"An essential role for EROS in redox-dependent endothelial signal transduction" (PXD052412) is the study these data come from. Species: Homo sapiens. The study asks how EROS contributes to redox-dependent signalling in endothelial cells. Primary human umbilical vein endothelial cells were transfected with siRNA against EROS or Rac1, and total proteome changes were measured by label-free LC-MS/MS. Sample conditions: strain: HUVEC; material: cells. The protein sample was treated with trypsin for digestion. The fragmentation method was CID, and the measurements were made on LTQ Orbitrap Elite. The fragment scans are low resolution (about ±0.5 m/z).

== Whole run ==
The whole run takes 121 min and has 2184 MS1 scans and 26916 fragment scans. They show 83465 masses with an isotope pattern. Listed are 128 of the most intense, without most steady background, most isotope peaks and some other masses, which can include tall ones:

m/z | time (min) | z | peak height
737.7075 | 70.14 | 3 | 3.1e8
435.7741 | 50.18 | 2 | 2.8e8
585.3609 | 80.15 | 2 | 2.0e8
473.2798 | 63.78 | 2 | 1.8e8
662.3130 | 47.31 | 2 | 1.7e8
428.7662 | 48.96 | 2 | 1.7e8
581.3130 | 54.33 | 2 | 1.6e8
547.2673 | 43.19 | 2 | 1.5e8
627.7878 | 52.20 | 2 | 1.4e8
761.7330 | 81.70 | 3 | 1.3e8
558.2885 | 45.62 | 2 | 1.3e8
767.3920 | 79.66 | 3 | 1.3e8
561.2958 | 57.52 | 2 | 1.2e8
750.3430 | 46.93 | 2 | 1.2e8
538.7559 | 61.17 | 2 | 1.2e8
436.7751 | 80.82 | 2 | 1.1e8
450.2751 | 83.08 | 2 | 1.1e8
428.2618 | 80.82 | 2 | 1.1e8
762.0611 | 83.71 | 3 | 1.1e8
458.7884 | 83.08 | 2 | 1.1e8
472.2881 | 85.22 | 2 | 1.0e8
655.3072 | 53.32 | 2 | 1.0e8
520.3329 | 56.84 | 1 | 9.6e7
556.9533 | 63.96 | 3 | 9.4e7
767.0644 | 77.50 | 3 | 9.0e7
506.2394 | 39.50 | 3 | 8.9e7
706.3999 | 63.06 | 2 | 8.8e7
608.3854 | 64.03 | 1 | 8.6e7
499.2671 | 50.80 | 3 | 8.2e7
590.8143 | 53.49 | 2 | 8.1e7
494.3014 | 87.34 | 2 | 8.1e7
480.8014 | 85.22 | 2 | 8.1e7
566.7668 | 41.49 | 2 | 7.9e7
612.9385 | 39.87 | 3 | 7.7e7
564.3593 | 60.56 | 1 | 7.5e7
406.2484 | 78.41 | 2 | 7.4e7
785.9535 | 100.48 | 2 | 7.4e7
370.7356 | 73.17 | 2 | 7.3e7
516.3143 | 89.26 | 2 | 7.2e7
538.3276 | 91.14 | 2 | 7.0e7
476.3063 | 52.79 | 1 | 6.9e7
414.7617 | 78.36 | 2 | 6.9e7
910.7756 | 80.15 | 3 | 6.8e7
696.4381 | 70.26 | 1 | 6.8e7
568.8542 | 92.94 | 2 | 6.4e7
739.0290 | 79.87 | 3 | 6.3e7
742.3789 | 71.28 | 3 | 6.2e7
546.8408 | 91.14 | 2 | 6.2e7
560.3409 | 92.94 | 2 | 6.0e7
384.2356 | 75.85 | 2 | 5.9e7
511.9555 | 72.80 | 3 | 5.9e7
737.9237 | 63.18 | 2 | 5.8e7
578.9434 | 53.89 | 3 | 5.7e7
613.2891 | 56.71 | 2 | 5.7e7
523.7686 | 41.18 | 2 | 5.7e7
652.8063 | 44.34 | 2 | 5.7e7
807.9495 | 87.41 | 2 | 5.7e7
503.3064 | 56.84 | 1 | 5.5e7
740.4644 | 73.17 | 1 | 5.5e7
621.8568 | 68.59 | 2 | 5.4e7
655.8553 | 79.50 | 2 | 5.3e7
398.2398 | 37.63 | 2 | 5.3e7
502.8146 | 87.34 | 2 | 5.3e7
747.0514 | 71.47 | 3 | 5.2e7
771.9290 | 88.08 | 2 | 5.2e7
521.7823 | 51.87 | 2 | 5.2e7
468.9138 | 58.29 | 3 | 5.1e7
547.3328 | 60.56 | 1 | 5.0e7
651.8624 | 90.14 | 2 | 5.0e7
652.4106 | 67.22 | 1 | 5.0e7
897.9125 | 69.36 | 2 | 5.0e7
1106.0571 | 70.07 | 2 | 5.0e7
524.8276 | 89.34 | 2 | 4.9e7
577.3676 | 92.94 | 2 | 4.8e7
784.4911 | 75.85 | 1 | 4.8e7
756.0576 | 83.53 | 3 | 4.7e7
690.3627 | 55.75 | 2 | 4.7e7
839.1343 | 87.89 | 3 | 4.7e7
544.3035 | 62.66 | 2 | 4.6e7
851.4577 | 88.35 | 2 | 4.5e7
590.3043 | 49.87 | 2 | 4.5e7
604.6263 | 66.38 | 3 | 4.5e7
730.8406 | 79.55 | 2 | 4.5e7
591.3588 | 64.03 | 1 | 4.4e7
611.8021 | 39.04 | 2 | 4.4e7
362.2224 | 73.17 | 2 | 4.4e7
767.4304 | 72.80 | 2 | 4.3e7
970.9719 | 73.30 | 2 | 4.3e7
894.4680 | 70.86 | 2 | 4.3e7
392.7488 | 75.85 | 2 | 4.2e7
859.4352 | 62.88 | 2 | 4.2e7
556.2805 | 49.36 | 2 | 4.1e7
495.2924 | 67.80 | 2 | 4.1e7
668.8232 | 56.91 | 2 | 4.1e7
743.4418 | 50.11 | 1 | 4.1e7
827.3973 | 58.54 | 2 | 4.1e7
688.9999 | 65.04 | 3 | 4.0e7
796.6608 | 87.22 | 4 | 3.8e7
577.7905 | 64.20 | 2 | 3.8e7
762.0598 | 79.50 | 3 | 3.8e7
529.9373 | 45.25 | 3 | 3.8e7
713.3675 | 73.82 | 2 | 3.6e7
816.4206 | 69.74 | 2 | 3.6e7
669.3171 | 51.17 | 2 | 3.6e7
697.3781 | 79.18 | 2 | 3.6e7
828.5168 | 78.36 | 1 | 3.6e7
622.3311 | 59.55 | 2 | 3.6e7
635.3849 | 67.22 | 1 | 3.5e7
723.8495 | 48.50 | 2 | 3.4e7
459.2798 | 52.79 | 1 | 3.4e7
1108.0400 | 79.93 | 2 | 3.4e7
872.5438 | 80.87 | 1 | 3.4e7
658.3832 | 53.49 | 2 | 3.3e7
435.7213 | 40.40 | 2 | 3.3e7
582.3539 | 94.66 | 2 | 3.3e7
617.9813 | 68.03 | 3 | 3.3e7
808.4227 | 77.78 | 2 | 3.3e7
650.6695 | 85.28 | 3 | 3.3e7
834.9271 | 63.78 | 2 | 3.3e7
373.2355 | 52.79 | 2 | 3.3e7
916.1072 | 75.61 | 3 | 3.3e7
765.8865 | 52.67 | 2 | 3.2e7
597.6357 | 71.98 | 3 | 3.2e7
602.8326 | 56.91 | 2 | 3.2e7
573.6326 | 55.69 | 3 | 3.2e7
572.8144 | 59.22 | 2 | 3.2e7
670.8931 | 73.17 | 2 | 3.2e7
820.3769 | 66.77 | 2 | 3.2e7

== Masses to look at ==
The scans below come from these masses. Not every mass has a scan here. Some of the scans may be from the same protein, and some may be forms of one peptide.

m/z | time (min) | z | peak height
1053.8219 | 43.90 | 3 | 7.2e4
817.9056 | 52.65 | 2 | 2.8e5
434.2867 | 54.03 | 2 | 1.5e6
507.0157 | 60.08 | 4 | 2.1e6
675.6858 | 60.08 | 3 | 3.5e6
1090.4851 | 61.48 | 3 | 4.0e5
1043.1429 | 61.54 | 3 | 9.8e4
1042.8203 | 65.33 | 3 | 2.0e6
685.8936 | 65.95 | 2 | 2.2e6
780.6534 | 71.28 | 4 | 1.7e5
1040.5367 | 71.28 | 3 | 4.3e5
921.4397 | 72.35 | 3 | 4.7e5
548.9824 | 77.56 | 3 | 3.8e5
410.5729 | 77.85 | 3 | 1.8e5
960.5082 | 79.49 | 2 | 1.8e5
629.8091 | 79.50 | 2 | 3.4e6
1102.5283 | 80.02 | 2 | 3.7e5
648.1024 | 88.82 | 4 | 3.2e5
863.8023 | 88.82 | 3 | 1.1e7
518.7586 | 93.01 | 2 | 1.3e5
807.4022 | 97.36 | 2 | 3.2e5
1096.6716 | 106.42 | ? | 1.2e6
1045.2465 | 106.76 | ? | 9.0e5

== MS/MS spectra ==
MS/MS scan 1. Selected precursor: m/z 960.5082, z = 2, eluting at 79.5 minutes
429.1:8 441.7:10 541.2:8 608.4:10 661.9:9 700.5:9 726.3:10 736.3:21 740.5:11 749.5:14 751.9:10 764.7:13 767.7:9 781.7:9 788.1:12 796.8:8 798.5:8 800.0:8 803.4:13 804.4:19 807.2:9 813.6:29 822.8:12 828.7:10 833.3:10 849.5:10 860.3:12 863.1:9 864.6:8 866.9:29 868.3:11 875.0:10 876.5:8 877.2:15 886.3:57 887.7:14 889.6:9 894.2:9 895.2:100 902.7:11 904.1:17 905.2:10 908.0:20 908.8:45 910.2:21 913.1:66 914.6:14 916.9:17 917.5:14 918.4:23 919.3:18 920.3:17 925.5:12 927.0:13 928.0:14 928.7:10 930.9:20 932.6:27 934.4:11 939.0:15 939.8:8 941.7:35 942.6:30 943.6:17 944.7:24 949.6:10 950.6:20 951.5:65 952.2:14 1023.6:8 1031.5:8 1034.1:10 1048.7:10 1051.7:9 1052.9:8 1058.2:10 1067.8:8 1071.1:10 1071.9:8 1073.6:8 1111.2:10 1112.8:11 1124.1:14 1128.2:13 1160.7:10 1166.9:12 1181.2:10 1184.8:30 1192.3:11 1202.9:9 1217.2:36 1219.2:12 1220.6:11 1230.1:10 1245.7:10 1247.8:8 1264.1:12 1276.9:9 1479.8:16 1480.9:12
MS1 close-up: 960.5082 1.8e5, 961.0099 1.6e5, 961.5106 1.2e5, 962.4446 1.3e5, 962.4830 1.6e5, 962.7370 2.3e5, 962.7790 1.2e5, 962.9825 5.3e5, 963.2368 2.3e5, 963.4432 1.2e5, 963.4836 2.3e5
Explained peaks: 608.4: y5; 736.3: y6; 849.5: y7; 1220.6: y10; 700.5: b7; 828.7: b8; 1184.8: b11; 925.5: b9-H2O; 1479.8: y13 or b14-H2O; 951.5: p-H2O++
Call: IITITGTQDQIQNAQYL [0.80]
From: Heterogeneous nuclear ribonucleoprotein K (HNRNPK, P61978), if the peptide is right

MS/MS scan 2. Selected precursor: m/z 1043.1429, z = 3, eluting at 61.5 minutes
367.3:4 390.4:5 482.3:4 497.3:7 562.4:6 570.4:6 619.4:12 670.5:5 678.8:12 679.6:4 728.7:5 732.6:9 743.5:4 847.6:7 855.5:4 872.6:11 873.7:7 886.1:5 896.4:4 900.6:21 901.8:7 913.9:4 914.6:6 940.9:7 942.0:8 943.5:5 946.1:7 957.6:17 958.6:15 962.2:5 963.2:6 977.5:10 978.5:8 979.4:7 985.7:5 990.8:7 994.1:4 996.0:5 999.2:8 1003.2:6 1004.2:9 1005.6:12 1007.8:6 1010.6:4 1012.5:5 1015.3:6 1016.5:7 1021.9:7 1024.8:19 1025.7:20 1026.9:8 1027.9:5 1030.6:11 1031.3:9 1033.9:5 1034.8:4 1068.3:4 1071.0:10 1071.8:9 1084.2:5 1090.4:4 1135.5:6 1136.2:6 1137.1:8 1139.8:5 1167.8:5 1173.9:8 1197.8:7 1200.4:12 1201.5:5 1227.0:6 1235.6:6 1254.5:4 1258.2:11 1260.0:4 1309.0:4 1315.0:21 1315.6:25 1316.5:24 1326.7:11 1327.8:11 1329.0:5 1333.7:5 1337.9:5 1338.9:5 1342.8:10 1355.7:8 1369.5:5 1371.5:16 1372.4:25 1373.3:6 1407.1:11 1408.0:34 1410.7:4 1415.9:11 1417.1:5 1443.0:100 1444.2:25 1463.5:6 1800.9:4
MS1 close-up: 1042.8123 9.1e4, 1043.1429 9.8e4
Explained peaks: 390.4: y4; 562.4: y6; 619.4: y7; 732.6: y8; 1800.9: y19; 1136.2: y24++; 1258.2: y26++; 1315.6: y27++; 1372.4: y28++; 1408.0: y29++; 1443.0: y30++; 1005.6: y31+++; 497.3: b5; 1326.7: b13; 1084.2: b22++; 943.5: y10-NH3; 1030.6: y11-NH3; 1355.7: y15-NH3; 1200.4: y25++ or y13-H2O; 1327.8: b13 iso1
Call: LQAALDDEEAGGRPAMEPGNGSLDLGGDSAGR isolated at M+1 [0.65] or LQ[+0.9840]AALDDEEAGGRPAMEPGNGSLDLGGDSAGR [0.15] or LQAALDDEEAGGRPAMEPGN[+0.9840]GSLDLGGDSAGR [0.10]
From: Heterogeneous nuclear ribonucleoprotein U (HNRNPU, Q00839)

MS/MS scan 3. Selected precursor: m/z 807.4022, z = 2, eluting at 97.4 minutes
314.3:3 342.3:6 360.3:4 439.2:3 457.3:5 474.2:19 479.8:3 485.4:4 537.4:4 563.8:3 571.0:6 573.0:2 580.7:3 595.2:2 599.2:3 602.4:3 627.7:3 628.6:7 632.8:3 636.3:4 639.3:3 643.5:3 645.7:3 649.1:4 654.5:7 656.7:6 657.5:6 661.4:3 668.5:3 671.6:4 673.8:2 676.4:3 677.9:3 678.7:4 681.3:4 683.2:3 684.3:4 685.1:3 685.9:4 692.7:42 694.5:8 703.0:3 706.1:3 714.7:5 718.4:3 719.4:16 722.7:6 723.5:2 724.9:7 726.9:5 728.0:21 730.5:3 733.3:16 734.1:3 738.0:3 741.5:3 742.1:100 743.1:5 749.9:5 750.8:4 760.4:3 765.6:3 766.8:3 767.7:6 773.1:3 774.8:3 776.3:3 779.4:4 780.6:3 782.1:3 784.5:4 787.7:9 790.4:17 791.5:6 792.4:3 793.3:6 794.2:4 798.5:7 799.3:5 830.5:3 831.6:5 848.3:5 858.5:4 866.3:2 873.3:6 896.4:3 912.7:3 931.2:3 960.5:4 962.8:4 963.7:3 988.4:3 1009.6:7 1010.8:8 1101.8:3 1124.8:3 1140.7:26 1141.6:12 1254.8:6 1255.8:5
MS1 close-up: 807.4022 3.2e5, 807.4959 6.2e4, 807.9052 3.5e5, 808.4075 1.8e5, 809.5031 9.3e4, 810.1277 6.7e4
Explained peaks: 439.2: y4; 654.5: y6; 1140.7: y10; 1254.8: y11; 360.3: b3; 474.2: b4; 718.4: b6; 960.5: b8; 742.1: b13++; 342.3: b3-H2O; 457.3: b4-NH3; 830.5: b7-NH3; 692.7: b12++ or y12-H2O++; 1141.6: y10 iso1; 1255.8: y11 iso1
Call: DPFNPFELTNHAVL [0.99]
From: Dipeptidyl peptidase 1 (CTSC, P53634)

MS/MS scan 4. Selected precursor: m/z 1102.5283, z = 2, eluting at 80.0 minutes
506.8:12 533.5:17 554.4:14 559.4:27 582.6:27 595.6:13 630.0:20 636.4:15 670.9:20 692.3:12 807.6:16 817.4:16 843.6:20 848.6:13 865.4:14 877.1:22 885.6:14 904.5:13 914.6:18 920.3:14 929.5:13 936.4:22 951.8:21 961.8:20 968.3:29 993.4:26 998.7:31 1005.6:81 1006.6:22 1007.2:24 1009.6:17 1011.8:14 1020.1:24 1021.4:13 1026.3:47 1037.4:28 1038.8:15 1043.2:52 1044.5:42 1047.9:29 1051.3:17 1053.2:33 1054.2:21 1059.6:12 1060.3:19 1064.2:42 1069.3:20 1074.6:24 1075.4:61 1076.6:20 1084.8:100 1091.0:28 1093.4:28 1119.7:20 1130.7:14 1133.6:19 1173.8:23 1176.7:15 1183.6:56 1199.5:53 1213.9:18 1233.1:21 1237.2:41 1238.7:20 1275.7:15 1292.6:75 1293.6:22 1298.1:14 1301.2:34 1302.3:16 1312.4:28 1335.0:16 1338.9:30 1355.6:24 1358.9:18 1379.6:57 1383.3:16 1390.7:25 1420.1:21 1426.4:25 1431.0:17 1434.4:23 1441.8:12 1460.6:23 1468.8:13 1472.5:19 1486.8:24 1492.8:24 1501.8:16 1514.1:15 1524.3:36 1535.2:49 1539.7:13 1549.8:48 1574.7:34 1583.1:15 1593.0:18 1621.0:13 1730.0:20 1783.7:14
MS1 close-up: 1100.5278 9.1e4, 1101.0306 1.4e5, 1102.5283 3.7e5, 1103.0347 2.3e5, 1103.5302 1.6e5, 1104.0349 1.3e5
Explained peaks: 1005.6: y10; 1292.6: y13; 1379.6: y14; 1492.8: y15; 1549.8: y16; 1783.7: y18; 1009.6: y20++; 1053.2: y21++; 1199.5: b12; 1043.2: b21++; 1093.4: p-H2O++; 1006.6: y10 iso1; 1293.6: y13 iso1
Call: VSFSYAGLSGDDPDLGPAHVVT [0.99]
From: Transmembrane protein 43 (TMEM43, Q9BTV4)

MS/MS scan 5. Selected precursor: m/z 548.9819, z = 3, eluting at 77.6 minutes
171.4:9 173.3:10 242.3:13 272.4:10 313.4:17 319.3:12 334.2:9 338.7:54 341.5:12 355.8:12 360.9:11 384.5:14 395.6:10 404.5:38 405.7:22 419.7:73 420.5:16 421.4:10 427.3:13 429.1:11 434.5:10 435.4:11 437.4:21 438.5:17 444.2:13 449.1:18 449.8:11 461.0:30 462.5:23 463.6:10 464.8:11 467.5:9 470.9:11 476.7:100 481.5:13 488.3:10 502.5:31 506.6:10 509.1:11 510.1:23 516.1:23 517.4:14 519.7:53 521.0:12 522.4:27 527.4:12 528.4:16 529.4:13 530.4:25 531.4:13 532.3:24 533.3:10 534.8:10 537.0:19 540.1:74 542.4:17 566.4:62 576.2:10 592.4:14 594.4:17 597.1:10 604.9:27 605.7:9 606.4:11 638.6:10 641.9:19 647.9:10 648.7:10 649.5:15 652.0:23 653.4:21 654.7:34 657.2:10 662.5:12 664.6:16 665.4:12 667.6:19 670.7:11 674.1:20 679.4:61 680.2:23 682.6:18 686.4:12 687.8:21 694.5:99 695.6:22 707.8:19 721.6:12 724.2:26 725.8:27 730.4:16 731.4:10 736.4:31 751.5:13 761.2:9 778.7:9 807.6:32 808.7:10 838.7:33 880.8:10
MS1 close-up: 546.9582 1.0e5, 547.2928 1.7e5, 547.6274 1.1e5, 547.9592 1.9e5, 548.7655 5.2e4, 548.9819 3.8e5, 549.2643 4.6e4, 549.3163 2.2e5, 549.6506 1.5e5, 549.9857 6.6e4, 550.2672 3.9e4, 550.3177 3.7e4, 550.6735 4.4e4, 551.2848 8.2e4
Explained peaks: 338.7: y2; 437.4: y3; 566.4: y4; 694.5: y5; 807.6: y6; 404.5: y6++; 461.0: y7++; 838.7: b8; 419.7: b8++; 476.7: b9++; 654.7: b6 or b12++; 695.6: y5 iso1; 808.7: y6 iso1
Call: SIKEPVALLQEVYR [0.99]
From: Adhesion G protein-coupled receptor L4 (ADGRL4, Q9HBW9)

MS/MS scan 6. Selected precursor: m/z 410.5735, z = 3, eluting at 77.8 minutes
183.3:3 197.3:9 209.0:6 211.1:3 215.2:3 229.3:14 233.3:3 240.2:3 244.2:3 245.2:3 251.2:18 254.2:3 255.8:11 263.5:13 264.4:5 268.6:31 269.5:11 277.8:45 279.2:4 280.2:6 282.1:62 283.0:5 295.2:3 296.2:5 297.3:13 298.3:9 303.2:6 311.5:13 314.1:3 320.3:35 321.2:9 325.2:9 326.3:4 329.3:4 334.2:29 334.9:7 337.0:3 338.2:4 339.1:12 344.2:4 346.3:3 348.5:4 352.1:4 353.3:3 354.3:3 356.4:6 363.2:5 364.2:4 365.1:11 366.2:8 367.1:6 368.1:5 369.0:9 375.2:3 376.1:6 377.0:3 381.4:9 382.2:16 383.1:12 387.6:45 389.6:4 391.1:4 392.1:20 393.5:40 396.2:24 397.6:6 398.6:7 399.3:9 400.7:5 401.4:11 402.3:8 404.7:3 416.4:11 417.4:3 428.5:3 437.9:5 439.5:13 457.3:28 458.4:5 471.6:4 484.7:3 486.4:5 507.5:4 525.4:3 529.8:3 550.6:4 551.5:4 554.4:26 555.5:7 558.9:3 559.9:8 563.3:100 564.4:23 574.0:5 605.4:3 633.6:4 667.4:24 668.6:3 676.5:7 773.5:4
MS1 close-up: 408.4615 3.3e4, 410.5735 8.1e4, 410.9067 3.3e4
Explained peaks: 303.2: y2; 416.4: y3; 563.3: y4; 282.1: y4++; 676.5: y5; 773.5: y6; 387.6: y6++; 457.3: b4; 554.4: b5; 277.8: b5++; 667.4: b6; 334.2: b6++; 268.6: b5-H2O++; 229.3: b4++ or a2; 339.1: y5++ or b3-NH3; 417.4: y3 iso1; 458.4: b4 iso1; 555.5: b5 iso1; 564.4: y4 iso1; 668.6: b6 iso1
Call: KQVTPLFIHF [0.99]
From: Aminopeptidase N (ANPEP, P15144)

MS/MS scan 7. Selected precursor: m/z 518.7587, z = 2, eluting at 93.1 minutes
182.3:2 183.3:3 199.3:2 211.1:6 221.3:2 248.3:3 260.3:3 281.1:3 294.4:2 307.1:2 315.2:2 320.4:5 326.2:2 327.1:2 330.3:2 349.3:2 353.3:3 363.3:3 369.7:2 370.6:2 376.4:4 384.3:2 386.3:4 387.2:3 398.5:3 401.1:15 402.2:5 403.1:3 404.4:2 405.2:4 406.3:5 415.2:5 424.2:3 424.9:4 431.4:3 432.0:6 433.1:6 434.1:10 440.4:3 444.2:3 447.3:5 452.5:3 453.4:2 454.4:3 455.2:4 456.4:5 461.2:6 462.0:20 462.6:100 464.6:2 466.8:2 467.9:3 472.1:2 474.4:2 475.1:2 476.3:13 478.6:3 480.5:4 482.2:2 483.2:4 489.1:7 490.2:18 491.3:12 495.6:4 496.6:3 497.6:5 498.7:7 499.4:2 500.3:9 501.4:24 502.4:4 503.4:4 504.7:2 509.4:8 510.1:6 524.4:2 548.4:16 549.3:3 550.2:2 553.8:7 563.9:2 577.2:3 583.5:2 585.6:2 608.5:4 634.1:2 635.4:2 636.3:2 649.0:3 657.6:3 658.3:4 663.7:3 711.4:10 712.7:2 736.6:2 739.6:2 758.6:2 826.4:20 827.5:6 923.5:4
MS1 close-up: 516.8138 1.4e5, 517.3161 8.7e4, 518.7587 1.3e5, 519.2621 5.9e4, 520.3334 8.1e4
Explained peaks: 401.1: y3; 548.4: y4; 711.4: y5; 826.4: y6; 923.5: y7; 462.6: y7++; 211.1: b2; 489.1: b4; 183.3: a2; 402.2: y3 iso1; 549.3: y4 iso1; 827.5: y6 iso1
Call: IPDYFPER [0.50] or LPDYFPER [0.50]
From: BTB/POZ domain-containing protein KCTD12 (KCTD12, Q96CX2) (or a close relative)

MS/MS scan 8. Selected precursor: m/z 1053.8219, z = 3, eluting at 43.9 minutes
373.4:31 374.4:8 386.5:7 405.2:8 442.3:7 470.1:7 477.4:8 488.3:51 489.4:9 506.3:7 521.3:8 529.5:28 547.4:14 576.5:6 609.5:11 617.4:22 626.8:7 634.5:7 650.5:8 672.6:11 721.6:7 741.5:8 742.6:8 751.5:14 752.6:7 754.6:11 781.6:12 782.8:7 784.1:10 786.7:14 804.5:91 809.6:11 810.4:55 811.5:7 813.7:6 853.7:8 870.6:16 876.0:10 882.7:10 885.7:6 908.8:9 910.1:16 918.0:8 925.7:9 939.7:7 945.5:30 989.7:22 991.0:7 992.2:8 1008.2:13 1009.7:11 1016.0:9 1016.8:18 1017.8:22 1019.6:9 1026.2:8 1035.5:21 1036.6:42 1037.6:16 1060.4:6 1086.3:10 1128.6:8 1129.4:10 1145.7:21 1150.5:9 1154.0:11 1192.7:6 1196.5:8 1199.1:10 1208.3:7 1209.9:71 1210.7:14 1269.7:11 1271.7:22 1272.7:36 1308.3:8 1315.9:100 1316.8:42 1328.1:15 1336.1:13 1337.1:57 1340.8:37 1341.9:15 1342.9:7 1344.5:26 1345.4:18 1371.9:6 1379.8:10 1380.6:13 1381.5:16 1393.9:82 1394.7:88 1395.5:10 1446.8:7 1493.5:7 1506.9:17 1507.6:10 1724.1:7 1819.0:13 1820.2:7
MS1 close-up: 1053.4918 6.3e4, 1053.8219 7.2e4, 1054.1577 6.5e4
Explained peaks: 373.4: y3; 529.5: y5; 741.5: y7; 870.6: y8; 1128.6: y10; 1819.0: y16; 910.1: y16++; 945.5: y17++; 1060.4: y20++; 1271.7: y25++; 488.3: b4; 617.4: b5; 811.5: b7; 477.4: b9++; 1269.7: b13; 1340.8: b14; 1209.9: b23++; 1315.9: b25++; 1344.5: b26++; 1506.9: b29++; 1393.9: b27++ or y27++; 374.4: y3 iso1; 489.4: b4 iso1; 1341.9: b14 iso1; 1820.2: y16 iso1
Call: RSEDEPPAASASAAPPPQRDEEEPDGVPEK isolated at M+1 [0.80] or RSEDEPPAASASAAPPPQ[+0.9840]RDEEEPDGVPEK [0.05]
From: PRKC apoptosis WT1 regulator protein (PAWR, Q96IZ0)

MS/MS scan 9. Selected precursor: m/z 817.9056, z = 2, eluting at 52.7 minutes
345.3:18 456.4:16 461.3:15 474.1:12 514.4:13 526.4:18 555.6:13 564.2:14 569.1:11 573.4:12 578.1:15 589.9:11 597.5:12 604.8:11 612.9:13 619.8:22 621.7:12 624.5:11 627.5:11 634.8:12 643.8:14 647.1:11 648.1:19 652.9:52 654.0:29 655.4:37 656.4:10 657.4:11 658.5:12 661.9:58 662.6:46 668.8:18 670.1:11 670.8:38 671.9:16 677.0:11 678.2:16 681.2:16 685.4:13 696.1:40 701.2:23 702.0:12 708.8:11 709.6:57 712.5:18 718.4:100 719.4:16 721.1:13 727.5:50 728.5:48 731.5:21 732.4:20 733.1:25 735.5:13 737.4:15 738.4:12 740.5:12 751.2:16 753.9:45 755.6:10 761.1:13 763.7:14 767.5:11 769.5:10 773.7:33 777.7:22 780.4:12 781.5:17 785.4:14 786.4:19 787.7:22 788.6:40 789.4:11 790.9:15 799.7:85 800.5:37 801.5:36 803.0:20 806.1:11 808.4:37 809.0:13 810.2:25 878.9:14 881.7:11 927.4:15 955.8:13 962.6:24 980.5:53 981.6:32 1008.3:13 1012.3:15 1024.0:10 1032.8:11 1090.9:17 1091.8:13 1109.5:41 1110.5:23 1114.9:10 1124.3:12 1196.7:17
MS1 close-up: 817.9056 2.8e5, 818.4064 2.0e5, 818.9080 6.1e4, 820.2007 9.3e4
Explained peaks: 526.4: y5; 655.4: y6; 780.4: b7; 980.5: b9; 1109.5: b10; 1196.7: b11; 670.8: b13++; 727.5: b14++; 461.3: b4-NH3; 962.6: b9-H2O; 809.0: p-H2O++; 656.4: y6 iso1; 981.6: b9 iso1; 1110.5: b10 iso1
Call: VHIQSSQTVESSGLY [0.99]
From: Cell surface glycoprotein MUC18 (MCAM, P43121)

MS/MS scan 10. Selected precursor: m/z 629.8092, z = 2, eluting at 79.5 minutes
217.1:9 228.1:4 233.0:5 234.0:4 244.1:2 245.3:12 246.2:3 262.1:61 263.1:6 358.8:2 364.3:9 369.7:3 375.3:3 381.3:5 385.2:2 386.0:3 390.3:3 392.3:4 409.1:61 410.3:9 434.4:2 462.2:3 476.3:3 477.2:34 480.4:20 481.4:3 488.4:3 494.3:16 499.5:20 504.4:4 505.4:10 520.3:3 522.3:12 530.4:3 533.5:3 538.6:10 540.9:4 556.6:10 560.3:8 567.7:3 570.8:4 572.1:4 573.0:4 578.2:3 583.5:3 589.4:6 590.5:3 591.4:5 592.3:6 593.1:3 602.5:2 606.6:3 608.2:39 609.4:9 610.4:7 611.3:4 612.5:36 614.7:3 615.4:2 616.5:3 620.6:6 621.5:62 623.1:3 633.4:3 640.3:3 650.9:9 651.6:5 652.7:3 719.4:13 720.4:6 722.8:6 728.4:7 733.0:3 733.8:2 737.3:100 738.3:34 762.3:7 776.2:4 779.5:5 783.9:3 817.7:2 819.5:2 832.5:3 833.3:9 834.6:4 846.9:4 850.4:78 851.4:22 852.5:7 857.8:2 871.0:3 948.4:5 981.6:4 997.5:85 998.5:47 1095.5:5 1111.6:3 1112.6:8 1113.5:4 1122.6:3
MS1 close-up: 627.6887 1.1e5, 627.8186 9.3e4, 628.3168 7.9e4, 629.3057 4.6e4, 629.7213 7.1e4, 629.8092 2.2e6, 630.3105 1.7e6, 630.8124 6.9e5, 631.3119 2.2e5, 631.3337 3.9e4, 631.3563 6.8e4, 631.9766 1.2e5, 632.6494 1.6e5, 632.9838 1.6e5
Explained peaks: 480.4: y4; 608.2: y5; 737.3: y6; 850.4: y7; 997.5: y8; 499.5: y8++; 1111.6: y9; 522.3: b4; 779.5: b6; 462.2: y4-H2O; 719.4: y6-H2O; 762.3: b6-NH3; 1095.5: b9-NH3; 494.3: a4; 262.1: y2 or b2; 409.1: y3 or b3; 833.3: b7-NH3 or y7-NH3; 481.4: y4 iso1; 609.4: y5 iso1; 720.4: y6-H2O iso1; 738.3: y6 iso1; 851.4: y7 iso1; 998.5: y8 iso1
Call: FNFLEQAFDK [0.99]
From: BTB/POZ domain-containing protein KCTD12 (KCTD12, Q96CX2)

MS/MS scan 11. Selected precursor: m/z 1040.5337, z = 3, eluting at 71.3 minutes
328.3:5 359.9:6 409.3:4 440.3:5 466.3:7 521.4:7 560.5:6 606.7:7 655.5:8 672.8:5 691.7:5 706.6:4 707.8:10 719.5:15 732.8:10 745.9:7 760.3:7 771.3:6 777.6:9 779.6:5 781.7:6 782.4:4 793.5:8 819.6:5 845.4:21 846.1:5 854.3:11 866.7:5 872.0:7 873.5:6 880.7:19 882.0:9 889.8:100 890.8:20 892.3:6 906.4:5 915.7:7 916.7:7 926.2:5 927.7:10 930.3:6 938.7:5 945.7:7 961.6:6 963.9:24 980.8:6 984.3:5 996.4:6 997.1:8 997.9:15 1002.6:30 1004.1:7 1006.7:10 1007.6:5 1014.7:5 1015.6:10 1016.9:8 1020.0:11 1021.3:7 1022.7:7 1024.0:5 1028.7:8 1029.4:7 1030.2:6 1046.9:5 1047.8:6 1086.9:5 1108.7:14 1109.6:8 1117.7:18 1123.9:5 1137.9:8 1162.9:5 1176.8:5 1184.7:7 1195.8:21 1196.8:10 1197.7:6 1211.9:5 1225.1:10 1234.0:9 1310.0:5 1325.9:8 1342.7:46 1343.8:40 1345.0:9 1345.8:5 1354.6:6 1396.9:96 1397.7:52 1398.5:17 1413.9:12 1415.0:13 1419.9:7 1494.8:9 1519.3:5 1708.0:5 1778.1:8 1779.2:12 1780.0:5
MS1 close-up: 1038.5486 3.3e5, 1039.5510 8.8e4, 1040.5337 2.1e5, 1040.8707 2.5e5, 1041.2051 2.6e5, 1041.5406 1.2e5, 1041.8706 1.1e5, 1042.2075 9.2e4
Explained peaks: 777.6: y7; 1046.9: y10; 1117.7: y11; 1342.7: y13; 1413.9: y14; 707.8: y14++; 1006.7: y20++; 1184.7: y24++; 655.5: b7; 938.7: b10; 1108.7: b12; 1195.8: b13; 854.3: b18++; 1778.1: b19; 889.8: b19++; 1396.9: b29++; 1494.8: b31++; 997.9: y20-H2O++; 880.7: b19-H2O++; 1109.6: b12 iso1; 1196.8: b13 iso1; 1343.8: y13 iso1; 1415.0: y14 iso1
Call: RVASGPSPGEGISPQSAQAPQAPGDNHVVPVL [0.90]
From: Major vault protein (MVP, Q14764)

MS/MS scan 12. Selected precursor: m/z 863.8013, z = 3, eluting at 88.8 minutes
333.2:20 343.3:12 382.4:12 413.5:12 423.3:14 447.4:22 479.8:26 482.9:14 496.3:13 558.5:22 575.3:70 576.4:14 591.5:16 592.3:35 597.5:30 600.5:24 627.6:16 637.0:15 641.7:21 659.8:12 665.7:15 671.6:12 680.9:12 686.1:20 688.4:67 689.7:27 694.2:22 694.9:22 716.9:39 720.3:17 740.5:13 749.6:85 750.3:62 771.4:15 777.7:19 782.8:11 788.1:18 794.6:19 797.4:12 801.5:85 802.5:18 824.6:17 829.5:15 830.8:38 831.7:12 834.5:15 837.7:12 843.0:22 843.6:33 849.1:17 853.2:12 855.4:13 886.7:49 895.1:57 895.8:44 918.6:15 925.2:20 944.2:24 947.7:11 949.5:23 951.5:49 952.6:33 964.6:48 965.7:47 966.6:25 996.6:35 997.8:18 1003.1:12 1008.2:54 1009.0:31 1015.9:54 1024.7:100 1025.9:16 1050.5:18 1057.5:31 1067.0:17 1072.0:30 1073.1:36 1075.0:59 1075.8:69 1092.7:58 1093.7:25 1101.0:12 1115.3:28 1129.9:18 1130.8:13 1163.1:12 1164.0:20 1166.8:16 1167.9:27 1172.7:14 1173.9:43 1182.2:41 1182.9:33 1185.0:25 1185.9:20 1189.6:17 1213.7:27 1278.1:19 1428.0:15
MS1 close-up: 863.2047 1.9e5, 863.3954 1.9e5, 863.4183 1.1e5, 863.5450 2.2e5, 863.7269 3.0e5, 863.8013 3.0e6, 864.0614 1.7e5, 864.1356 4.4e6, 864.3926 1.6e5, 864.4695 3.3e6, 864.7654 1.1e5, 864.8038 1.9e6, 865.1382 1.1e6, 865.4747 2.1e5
Explained peaks: 333.2: y3; 447.4: y4; 575.3: y5; 688.4: y6; 801.5: y7; 964.6: y8; 482.9: y8++; 1092.7: y9; 1024.7: y18++; 1075.0: y19++; 1182.2: y21++; 749.6: b14++; 895.1: b16++; 951.5: b17++; 1008.2: b18++; 1172.7: b21++; 423.3: b4-H2O; 576.4: y5 iso1; 802.5: y7 iso1; 1093.7: y9 iso1
Call: IITITGTQDQIQNAQYLLQNSVK [0.99]
From: Heterogeneous nuclear ribonucleoprotein K (HNRNPK, P61978)

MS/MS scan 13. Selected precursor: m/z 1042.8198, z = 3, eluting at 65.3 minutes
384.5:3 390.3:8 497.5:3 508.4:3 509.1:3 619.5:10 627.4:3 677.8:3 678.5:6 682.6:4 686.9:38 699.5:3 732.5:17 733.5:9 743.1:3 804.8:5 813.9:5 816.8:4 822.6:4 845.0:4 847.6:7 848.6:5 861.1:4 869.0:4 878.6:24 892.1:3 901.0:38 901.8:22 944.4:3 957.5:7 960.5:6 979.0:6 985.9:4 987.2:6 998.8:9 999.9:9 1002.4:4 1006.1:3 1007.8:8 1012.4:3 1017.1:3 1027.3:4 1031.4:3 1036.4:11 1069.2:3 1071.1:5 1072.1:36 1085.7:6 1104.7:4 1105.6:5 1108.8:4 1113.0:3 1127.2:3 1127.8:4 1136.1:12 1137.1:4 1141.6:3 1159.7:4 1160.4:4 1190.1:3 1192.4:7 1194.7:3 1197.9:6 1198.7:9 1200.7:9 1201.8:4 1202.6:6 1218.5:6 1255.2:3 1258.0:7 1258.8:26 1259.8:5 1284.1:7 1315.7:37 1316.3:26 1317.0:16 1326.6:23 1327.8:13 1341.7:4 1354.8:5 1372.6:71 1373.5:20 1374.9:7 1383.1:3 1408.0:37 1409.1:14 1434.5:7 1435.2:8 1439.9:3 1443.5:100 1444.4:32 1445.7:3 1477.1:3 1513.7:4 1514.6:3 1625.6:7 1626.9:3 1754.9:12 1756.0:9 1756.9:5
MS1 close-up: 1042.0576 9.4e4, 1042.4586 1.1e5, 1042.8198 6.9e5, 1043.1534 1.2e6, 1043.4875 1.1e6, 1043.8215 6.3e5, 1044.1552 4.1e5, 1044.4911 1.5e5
Explained peaks: 390.3: y4; 619.5: y7; 732.5: y8; 847.6: y9; 960.5: y10; 1104.7: y12; 1372.6: y15; 686.9: y15++; 901.0: y19++; 979.0: y20++; 1007.8: y21++; 1036.4: y22++; 1136.1: y24++; 1315.7: y27++; 1408.0: y29++; 1443.5: y30++; 384.5: b4; 497.5: b5; 1326.6: b13; 1754.9: b17; 998.8: y21-H2O++; 1200.7: y25++ or y13-H2O; 733.5: y8 iso1; 848.6: y9 iso1; 1327.8: b13 iso1; 1373.5: y15 iso1; 1756.0: b17 iso1
Call: LQAALDDEEAGGRPAMEPGNGSLDLGGDSAGR [0.99]
From: Heterogeneous nuclear ribonucleoprotein U (HNRNPU, Q00839)

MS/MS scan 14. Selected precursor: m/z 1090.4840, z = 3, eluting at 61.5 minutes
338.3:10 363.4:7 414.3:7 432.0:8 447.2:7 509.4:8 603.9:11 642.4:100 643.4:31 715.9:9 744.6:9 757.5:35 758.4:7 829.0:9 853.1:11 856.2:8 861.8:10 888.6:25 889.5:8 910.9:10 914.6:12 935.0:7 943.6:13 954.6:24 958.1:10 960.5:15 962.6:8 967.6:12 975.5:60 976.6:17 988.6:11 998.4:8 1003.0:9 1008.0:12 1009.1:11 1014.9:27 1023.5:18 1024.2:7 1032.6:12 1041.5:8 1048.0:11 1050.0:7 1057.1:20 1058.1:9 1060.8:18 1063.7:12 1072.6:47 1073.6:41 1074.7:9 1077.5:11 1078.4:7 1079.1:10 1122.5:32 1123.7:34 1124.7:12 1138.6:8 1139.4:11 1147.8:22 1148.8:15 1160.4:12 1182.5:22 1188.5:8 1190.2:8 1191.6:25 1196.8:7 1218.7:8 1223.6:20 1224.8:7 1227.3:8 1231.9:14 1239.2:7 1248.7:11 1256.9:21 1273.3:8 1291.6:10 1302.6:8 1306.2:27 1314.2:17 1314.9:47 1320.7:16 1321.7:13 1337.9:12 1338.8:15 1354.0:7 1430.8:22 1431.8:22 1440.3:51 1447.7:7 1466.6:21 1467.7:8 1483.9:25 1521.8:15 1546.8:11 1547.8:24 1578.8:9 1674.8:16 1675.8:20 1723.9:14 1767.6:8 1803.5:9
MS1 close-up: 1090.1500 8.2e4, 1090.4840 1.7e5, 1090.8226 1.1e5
Explained peaks: 642.4: y5; 757.5: y6; 888.6: y7; 975.5: y8; 1122.5: y9; 1223.6: y10; 1338.8: y11; 1723.9: y15; 1440.3: y25++; 1521.8: y26++; 1048.0: y27+++; 988.6: b9; 1188.5: b11; 1302.6: b12; 1546.8: b14; 1674.8: b16; 1024.2: b19++; 1191.6: b22++; 1314.9: b24++; 1483.9: b27++; 1320.7: y11-H2O; 1578.8: y13-NH3; 1196.8: y21-H2O++; 829.0: b16-H2O++; 363.4: a4; 1014.9: y26+++ or b19-H2O++; 643.4: y5 iso1; 758.4: y6 iso1; 889.5: y7 iso1; 976.6: y8 iso1; 1224.8: y10 iso1; 1321.7: y11-H2O iso1; 1675.8: b16 iso1
Call: AGVYPEKDQAENEDGAQEN[+0.9840]TFSMDPQLER [0.45] or AGVYPEKDQAENEDGAQ[+0.9840]ENTFSMDPQLER [0.40] or AGVYPEKDQAENEDGAQENTFSMDPQLER isolated at M+1 [0.05] or AGVYPEKDQAEN[+0.9840]EDGAQENTFSMDPQLER [0.05]
From: Dynamin-2 (DNM2, P50570)

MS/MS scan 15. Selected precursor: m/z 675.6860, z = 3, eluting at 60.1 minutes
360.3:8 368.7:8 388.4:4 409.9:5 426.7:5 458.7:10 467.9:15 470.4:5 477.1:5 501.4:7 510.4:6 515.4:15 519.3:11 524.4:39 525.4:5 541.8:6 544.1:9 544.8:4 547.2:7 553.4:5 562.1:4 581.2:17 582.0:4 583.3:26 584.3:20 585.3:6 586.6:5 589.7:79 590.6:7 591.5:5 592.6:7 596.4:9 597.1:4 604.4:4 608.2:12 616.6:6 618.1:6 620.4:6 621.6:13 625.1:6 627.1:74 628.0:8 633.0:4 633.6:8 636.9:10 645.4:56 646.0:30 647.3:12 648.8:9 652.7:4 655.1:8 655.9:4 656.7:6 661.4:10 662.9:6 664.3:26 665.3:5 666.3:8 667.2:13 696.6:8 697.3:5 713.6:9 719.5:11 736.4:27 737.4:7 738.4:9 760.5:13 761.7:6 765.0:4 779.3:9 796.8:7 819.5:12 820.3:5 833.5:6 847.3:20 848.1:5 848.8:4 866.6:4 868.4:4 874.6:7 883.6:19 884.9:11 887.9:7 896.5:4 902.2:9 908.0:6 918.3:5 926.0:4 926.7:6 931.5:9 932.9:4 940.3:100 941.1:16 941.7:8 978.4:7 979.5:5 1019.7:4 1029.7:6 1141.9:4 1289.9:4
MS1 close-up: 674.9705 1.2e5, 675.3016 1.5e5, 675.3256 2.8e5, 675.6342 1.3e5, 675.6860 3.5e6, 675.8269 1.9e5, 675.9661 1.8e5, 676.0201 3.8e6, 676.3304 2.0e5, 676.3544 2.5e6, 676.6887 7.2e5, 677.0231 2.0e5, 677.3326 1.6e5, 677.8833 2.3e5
Explained peaks: 736.4: y6; 368.7: y6++; 978.4: y8; 583.3: b5; 833.5: b7; 467.9: b8++; 524.4: b9++; 581.2: b10++; 645.4: b11++; 819.5: b14++; 883.6: b15++; 589.7: b15+++; 940.3: b16++; 627.1: b16+++; 902.2: y15-H2O++; 458.7: b8-H2O++; 515.4: b9-H2O++; 847.3: y14++ or y7-NH3; 737.4: y6 iso1; 979.5: y8 iso1
Call: GFQHLLHTLNQPNHQLQ [0.99]
From: Alpha-1-antiproteinase (SERPINA1, P34955, Bos taurus), a common contaminant

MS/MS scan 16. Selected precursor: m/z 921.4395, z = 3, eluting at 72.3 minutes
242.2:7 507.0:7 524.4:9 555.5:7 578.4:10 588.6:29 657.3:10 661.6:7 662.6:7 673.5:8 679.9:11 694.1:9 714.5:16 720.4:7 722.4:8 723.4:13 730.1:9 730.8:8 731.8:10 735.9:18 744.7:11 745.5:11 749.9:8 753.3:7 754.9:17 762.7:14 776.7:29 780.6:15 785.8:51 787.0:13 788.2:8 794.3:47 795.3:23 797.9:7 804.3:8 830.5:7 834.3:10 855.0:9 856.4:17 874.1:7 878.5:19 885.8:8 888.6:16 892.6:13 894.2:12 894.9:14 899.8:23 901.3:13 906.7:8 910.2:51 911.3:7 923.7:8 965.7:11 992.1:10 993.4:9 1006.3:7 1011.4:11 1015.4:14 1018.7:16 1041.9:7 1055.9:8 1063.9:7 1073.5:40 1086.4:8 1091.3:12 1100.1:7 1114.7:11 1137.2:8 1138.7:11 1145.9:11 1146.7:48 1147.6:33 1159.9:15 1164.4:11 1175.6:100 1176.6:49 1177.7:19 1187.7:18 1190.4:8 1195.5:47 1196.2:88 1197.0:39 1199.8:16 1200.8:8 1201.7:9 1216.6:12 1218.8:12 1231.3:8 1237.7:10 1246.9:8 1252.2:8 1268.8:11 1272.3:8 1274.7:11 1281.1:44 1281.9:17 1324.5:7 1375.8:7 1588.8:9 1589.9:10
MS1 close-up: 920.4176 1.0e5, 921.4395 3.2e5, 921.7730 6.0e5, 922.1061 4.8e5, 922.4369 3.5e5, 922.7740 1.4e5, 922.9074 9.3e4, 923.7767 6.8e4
Explained peaks: -
Call: not identified

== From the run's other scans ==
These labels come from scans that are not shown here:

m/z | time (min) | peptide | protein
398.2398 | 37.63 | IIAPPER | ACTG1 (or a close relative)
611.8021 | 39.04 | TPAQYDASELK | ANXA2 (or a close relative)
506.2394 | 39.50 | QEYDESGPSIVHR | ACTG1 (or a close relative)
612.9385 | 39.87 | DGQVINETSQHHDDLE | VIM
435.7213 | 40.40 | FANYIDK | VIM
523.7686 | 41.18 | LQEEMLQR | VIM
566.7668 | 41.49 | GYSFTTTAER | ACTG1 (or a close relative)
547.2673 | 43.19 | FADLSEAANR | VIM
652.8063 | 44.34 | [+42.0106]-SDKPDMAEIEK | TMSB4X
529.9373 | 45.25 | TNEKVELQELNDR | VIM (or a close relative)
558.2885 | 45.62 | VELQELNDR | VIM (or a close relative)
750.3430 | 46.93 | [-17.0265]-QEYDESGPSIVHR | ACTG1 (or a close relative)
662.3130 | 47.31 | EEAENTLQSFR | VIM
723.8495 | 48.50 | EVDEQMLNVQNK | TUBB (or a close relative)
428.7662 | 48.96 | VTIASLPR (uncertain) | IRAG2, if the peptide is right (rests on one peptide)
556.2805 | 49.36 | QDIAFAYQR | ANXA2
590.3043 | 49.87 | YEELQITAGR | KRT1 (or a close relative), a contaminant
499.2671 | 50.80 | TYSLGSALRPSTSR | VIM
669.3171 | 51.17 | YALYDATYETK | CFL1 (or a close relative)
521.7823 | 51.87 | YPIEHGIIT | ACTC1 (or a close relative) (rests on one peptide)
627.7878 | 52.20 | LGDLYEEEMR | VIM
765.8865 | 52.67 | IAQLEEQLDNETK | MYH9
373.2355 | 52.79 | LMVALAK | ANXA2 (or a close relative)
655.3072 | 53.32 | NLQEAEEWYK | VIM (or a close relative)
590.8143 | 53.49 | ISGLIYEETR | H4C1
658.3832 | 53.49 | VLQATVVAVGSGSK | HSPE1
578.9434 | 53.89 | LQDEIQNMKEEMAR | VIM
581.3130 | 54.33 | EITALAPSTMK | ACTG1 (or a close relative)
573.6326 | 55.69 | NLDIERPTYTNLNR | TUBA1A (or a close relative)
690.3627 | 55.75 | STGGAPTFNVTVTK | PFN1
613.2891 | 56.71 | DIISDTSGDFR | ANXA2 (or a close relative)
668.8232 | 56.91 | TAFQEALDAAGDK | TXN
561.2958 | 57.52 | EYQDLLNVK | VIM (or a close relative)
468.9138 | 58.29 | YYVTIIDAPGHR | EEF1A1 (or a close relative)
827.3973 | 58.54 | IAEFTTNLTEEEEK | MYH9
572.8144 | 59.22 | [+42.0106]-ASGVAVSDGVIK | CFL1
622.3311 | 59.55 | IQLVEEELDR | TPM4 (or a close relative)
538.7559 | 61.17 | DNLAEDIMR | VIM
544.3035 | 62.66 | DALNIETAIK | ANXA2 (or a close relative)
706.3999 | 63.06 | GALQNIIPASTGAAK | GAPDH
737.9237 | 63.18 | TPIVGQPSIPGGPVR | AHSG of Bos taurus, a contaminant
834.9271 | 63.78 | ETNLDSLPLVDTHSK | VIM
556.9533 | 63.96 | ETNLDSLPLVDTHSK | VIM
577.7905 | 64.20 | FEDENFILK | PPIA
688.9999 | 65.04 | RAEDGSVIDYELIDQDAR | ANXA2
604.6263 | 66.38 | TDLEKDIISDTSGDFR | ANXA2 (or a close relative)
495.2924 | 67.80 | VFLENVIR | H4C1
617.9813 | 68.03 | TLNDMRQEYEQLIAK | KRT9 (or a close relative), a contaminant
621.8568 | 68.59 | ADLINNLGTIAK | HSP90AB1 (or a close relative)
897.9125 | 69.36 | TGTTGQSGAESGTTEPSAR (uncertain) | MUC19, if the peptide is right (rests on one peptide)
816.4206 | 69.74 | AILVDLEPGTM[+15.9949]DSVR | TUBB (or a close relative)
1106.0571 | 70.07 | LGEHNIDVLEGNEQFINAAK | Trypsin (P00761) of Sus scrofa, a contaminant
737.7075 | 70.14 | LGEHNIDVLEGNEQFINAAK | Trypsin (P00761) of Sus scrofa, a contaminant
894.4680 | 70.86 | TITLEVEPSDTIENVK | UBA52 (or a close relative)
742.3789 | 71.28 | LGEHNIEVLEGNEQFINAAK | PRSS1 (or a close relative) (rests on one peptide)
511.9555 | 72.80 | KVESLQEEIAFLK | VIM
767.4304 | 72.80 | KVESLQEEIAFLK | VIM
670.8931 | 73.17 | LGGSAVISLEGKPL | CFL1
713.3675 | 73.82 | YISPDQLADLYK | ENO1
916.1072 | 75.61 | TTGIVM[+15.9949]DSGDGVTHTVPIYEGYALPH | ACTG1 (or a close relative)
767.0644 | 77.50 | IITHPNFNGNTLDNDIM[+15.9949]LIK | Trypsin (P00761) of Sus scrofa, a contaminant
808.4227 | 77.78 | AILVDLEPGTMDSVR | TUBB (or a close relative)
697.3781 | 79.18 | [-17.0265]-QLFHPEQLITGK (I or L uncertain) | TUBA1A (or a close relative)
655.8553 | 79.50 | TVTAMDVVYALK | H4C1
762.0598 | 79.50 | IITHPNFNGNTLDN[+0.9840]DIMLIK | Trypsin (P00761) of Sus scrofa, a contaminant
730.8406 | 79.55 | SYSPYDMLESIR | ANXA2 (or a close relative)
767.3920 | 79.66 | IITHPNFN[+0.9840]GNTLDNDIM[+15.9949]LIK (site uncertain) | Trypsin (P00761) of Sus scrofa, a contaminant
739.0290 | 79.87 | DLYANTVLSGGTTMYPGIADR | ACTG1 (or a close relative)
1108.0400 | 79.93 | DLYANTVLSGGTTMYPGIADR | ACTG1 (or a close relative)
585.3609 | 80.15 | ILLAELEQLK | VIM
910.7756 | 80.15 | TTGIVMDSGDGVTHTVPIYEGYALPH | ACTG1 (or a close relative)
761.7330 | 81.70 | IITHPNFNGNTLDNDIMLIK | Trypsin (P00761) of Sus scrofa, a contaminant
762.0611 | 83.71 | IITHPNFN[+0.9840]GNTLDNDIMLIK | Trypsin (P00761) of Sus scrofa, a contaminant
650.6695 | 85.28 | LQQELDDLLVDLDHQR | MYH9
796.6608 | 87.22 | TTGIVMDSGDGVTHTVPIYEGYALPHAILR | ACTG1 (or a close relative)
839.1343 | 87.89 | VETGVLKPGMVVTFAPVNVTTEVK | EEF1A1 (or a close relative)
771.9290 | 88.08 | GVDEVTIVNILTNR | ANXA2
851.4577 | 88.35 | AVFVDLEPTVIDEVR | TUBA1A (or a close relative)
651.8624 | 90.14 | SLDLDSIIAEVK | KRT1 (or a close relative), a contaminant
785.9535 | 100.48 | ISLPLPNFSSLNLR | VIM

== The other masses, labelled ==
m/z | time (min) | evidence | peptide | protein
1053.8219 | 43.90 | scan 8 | RSEDEPPAASASAAPPPQRDEEEPDGVPEK isolated at M+1 (uncertain) | PAWR
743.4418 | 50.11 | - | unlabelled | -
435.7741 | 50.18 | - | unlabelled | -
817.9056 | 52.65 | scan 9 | VHIQSSQTVESSGLY | MCAM
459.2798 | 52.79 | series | probably an ethoxylated polymer, one of a series with steps of C2H4O | -
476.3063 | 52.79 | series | probably an ethoxylated polymer, one of a series with steps of C2H4O | -
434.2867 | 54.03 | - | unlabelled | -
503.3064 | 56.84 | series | probably an ethoxylated polymer, one of a series with steps of C2H4O | -
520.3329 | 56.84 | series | probably an ethoxylated polymer, one of a series with steps of C2H4O | -
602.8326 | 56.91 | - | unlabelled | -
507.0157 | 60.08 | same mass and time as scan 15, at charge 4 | GFQHLLHTLNQPNHQLQ | SERPINA1 of Bos taurus, a contaminant
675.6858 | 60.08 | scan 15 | GFQHLLHTLNQPNHQLQ | SERPINA1 of Bos taurus, a contaminant
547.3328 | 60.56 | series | probably an ethoxylated polymer, one of a series with steps of C2H4O | -
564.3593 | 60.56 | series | probably an ethoxylated polymer, one of a series with steps of C2H4O | -
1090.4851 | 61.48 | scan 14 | AGVYPEKDQAENEDGAQEN[+0.9840]TFSMDPQLER (modification uncertain) | DNM2
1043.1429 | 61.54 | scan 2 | LQAALDDEEAGGRPAMEPGNGSLDLGGDSAGR isolated at M+1 (modification uncertain) | HNRNPU
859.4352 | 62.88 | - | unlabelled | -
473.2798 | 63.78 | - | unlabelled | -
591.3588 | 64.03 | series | probably an ethoxylated polymer, one of a series with steps of C2H4O | -
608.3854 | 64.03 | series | probably an ethoxylated polymer, one of a series with steps of C2H4O | -
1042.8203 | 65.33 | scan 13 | LQAALDDEEAGGRPAMEPGNGSLDLGGDSAGR | HNRNPU
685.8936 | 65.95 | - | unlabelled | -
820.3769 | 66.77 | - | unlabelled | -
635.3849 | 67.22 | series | probably an ethoxylated polymer, one of a series with steps of C2H4O | -
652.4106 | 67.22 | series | probably an ethoxylated polymer, one of a series with steps of C2H4O | -
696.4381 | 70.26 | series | probably an ethoxylated polymer, one of a series with steps of C2H4O | -
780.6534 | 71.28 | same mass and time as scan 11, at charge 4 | RVASGPSPGEGISPQSAQAPQAPGDNHVVPVL | MVP
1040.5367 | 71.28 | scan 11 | RVASGPSPGEGISPQSAQAPQAPGDNHVVPVL | MVP
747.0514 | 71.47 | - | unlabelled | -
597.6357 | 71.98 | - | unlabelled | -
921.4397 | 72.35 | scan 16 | unlabelled | -
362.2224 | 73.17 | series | probably an ethoxylated polymer, one of a series with steps of C2H4O | -
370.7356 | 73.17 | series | probably an ethoxylated polymer, one of a series with steps of C2H4O | -
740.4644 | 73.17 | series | probably an ethoxylated polymer, one of a series with steps of C2H4O | -
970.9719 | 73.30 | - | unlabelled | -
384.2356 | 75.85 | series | probably an ethoxylated polymer, one of a series with steps of C2H4O | -
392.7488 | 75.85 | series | probably an ethoxylated polymer, one of a series with steps of C2H4O | -
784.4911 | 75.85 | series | probably an ethoxylated polymer, one of a series with steps of C2H4O | -
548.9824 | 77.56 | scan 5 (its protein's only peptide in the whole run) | SIKEPVALLQEVYR | ADGRL4 (rests on one peptide)
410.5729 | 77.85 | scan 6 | KQVTPLFIHF | ANPEP
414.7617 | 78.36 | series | probably an ethoxylated polymer, one of a series with steps of C2H4O | -
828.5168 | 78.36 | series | probably an ethoxylated polymer, one of a series with steps of C2H4O | -
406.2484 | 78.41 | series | probably an ethoxylated polymer, one of a series with steps of C2H4O | -
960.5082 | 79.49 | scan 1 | IITITGTQDQIQNAQYL (uncertain) | HNRNPK, if the peptide is right
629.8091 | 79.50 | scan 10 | FNFLEQAFDK | KCTD12
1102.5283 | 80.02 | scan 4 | VSFSYAGLSGDDPDLGPAHVVT | TMEM43
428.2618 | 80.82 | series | probably an ethoxylated polymer, one of a series with steps of C2H4O | -
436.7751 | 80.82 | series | probably an ethoxylated polymer, one of a series with steps of C2H4O | -
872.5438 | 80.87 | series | probably an ethoxylated polymer, one of a series with steps of C2H4O | -
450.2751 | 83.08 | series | probably an ethoxylated polymer, one of a series with steps of C2H4O | -
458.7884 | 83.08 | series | probably an ethoxylated polymer, one of a series with steps of C2H4O | -
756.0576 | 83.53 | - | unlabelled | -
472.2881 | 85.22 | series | probably an ethoxylated polymer, one of a series with steps of C2H4O | -
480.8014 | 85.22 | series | probably an ethoxylated polymer, one of a series with steps of C2H4O | -
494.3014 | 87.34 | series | probably an ethoxylated polymer, one of a series with steps of C2H4O | -
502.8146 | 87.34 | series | probably an ethoxylated polymer, one of a series with steps of C2H4O | -
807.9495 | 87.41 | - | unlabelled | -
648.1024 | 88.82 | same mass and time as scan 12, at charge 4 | IITITGTQDQIQNAQYLLQNSVK | HNRNPK
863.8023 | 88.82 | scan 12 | IITITGTQDQIQNAQYLLQNSVK | HNRNPK
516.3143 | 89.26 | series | probably an ethoxylated polymer, one of a series with steps of C2H4O | -
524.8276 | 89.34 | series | probably an ethoxylated polymer, one of a series with steps of C2H4O | -
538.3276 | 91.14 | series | probably an ethoxylated polymer, one of a series with steps of C2H4O | -
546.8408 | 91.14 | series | probably an ethoxylated polymer, one of a series with steps of C2H4O | -
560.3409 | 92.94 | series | probably an ethoxylated polymer, one of a series with steps of C2H4O | -
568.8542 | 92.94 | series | probably an ethoxylated polymer, one of a series with steps of C2H4O | -
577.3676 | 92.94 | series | probably an ethoxylated polymer, one of a series with steps of C2H4O | -
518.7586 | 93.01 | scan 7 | IPDYFPER (I or L uncertain) | KCTD12 (or a close relative)
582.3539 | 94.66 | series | probably an ethoxylated polymer, one of a series with steps of C2H4O | -
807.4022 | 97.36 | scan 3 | DPFNPFELTNHAVL | CTSC
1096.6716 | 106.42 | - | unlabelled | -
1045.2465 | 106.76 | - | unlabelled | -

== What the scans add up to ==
- Scans 7 and 10: 2 peptides of BTB/POZ domain-containing protein KCTD12 (KCTD12, Q96CX2). These scans cover residues 103-110 and 274-283 of its 325 residues. 1 of the peptides could also come from a close relative.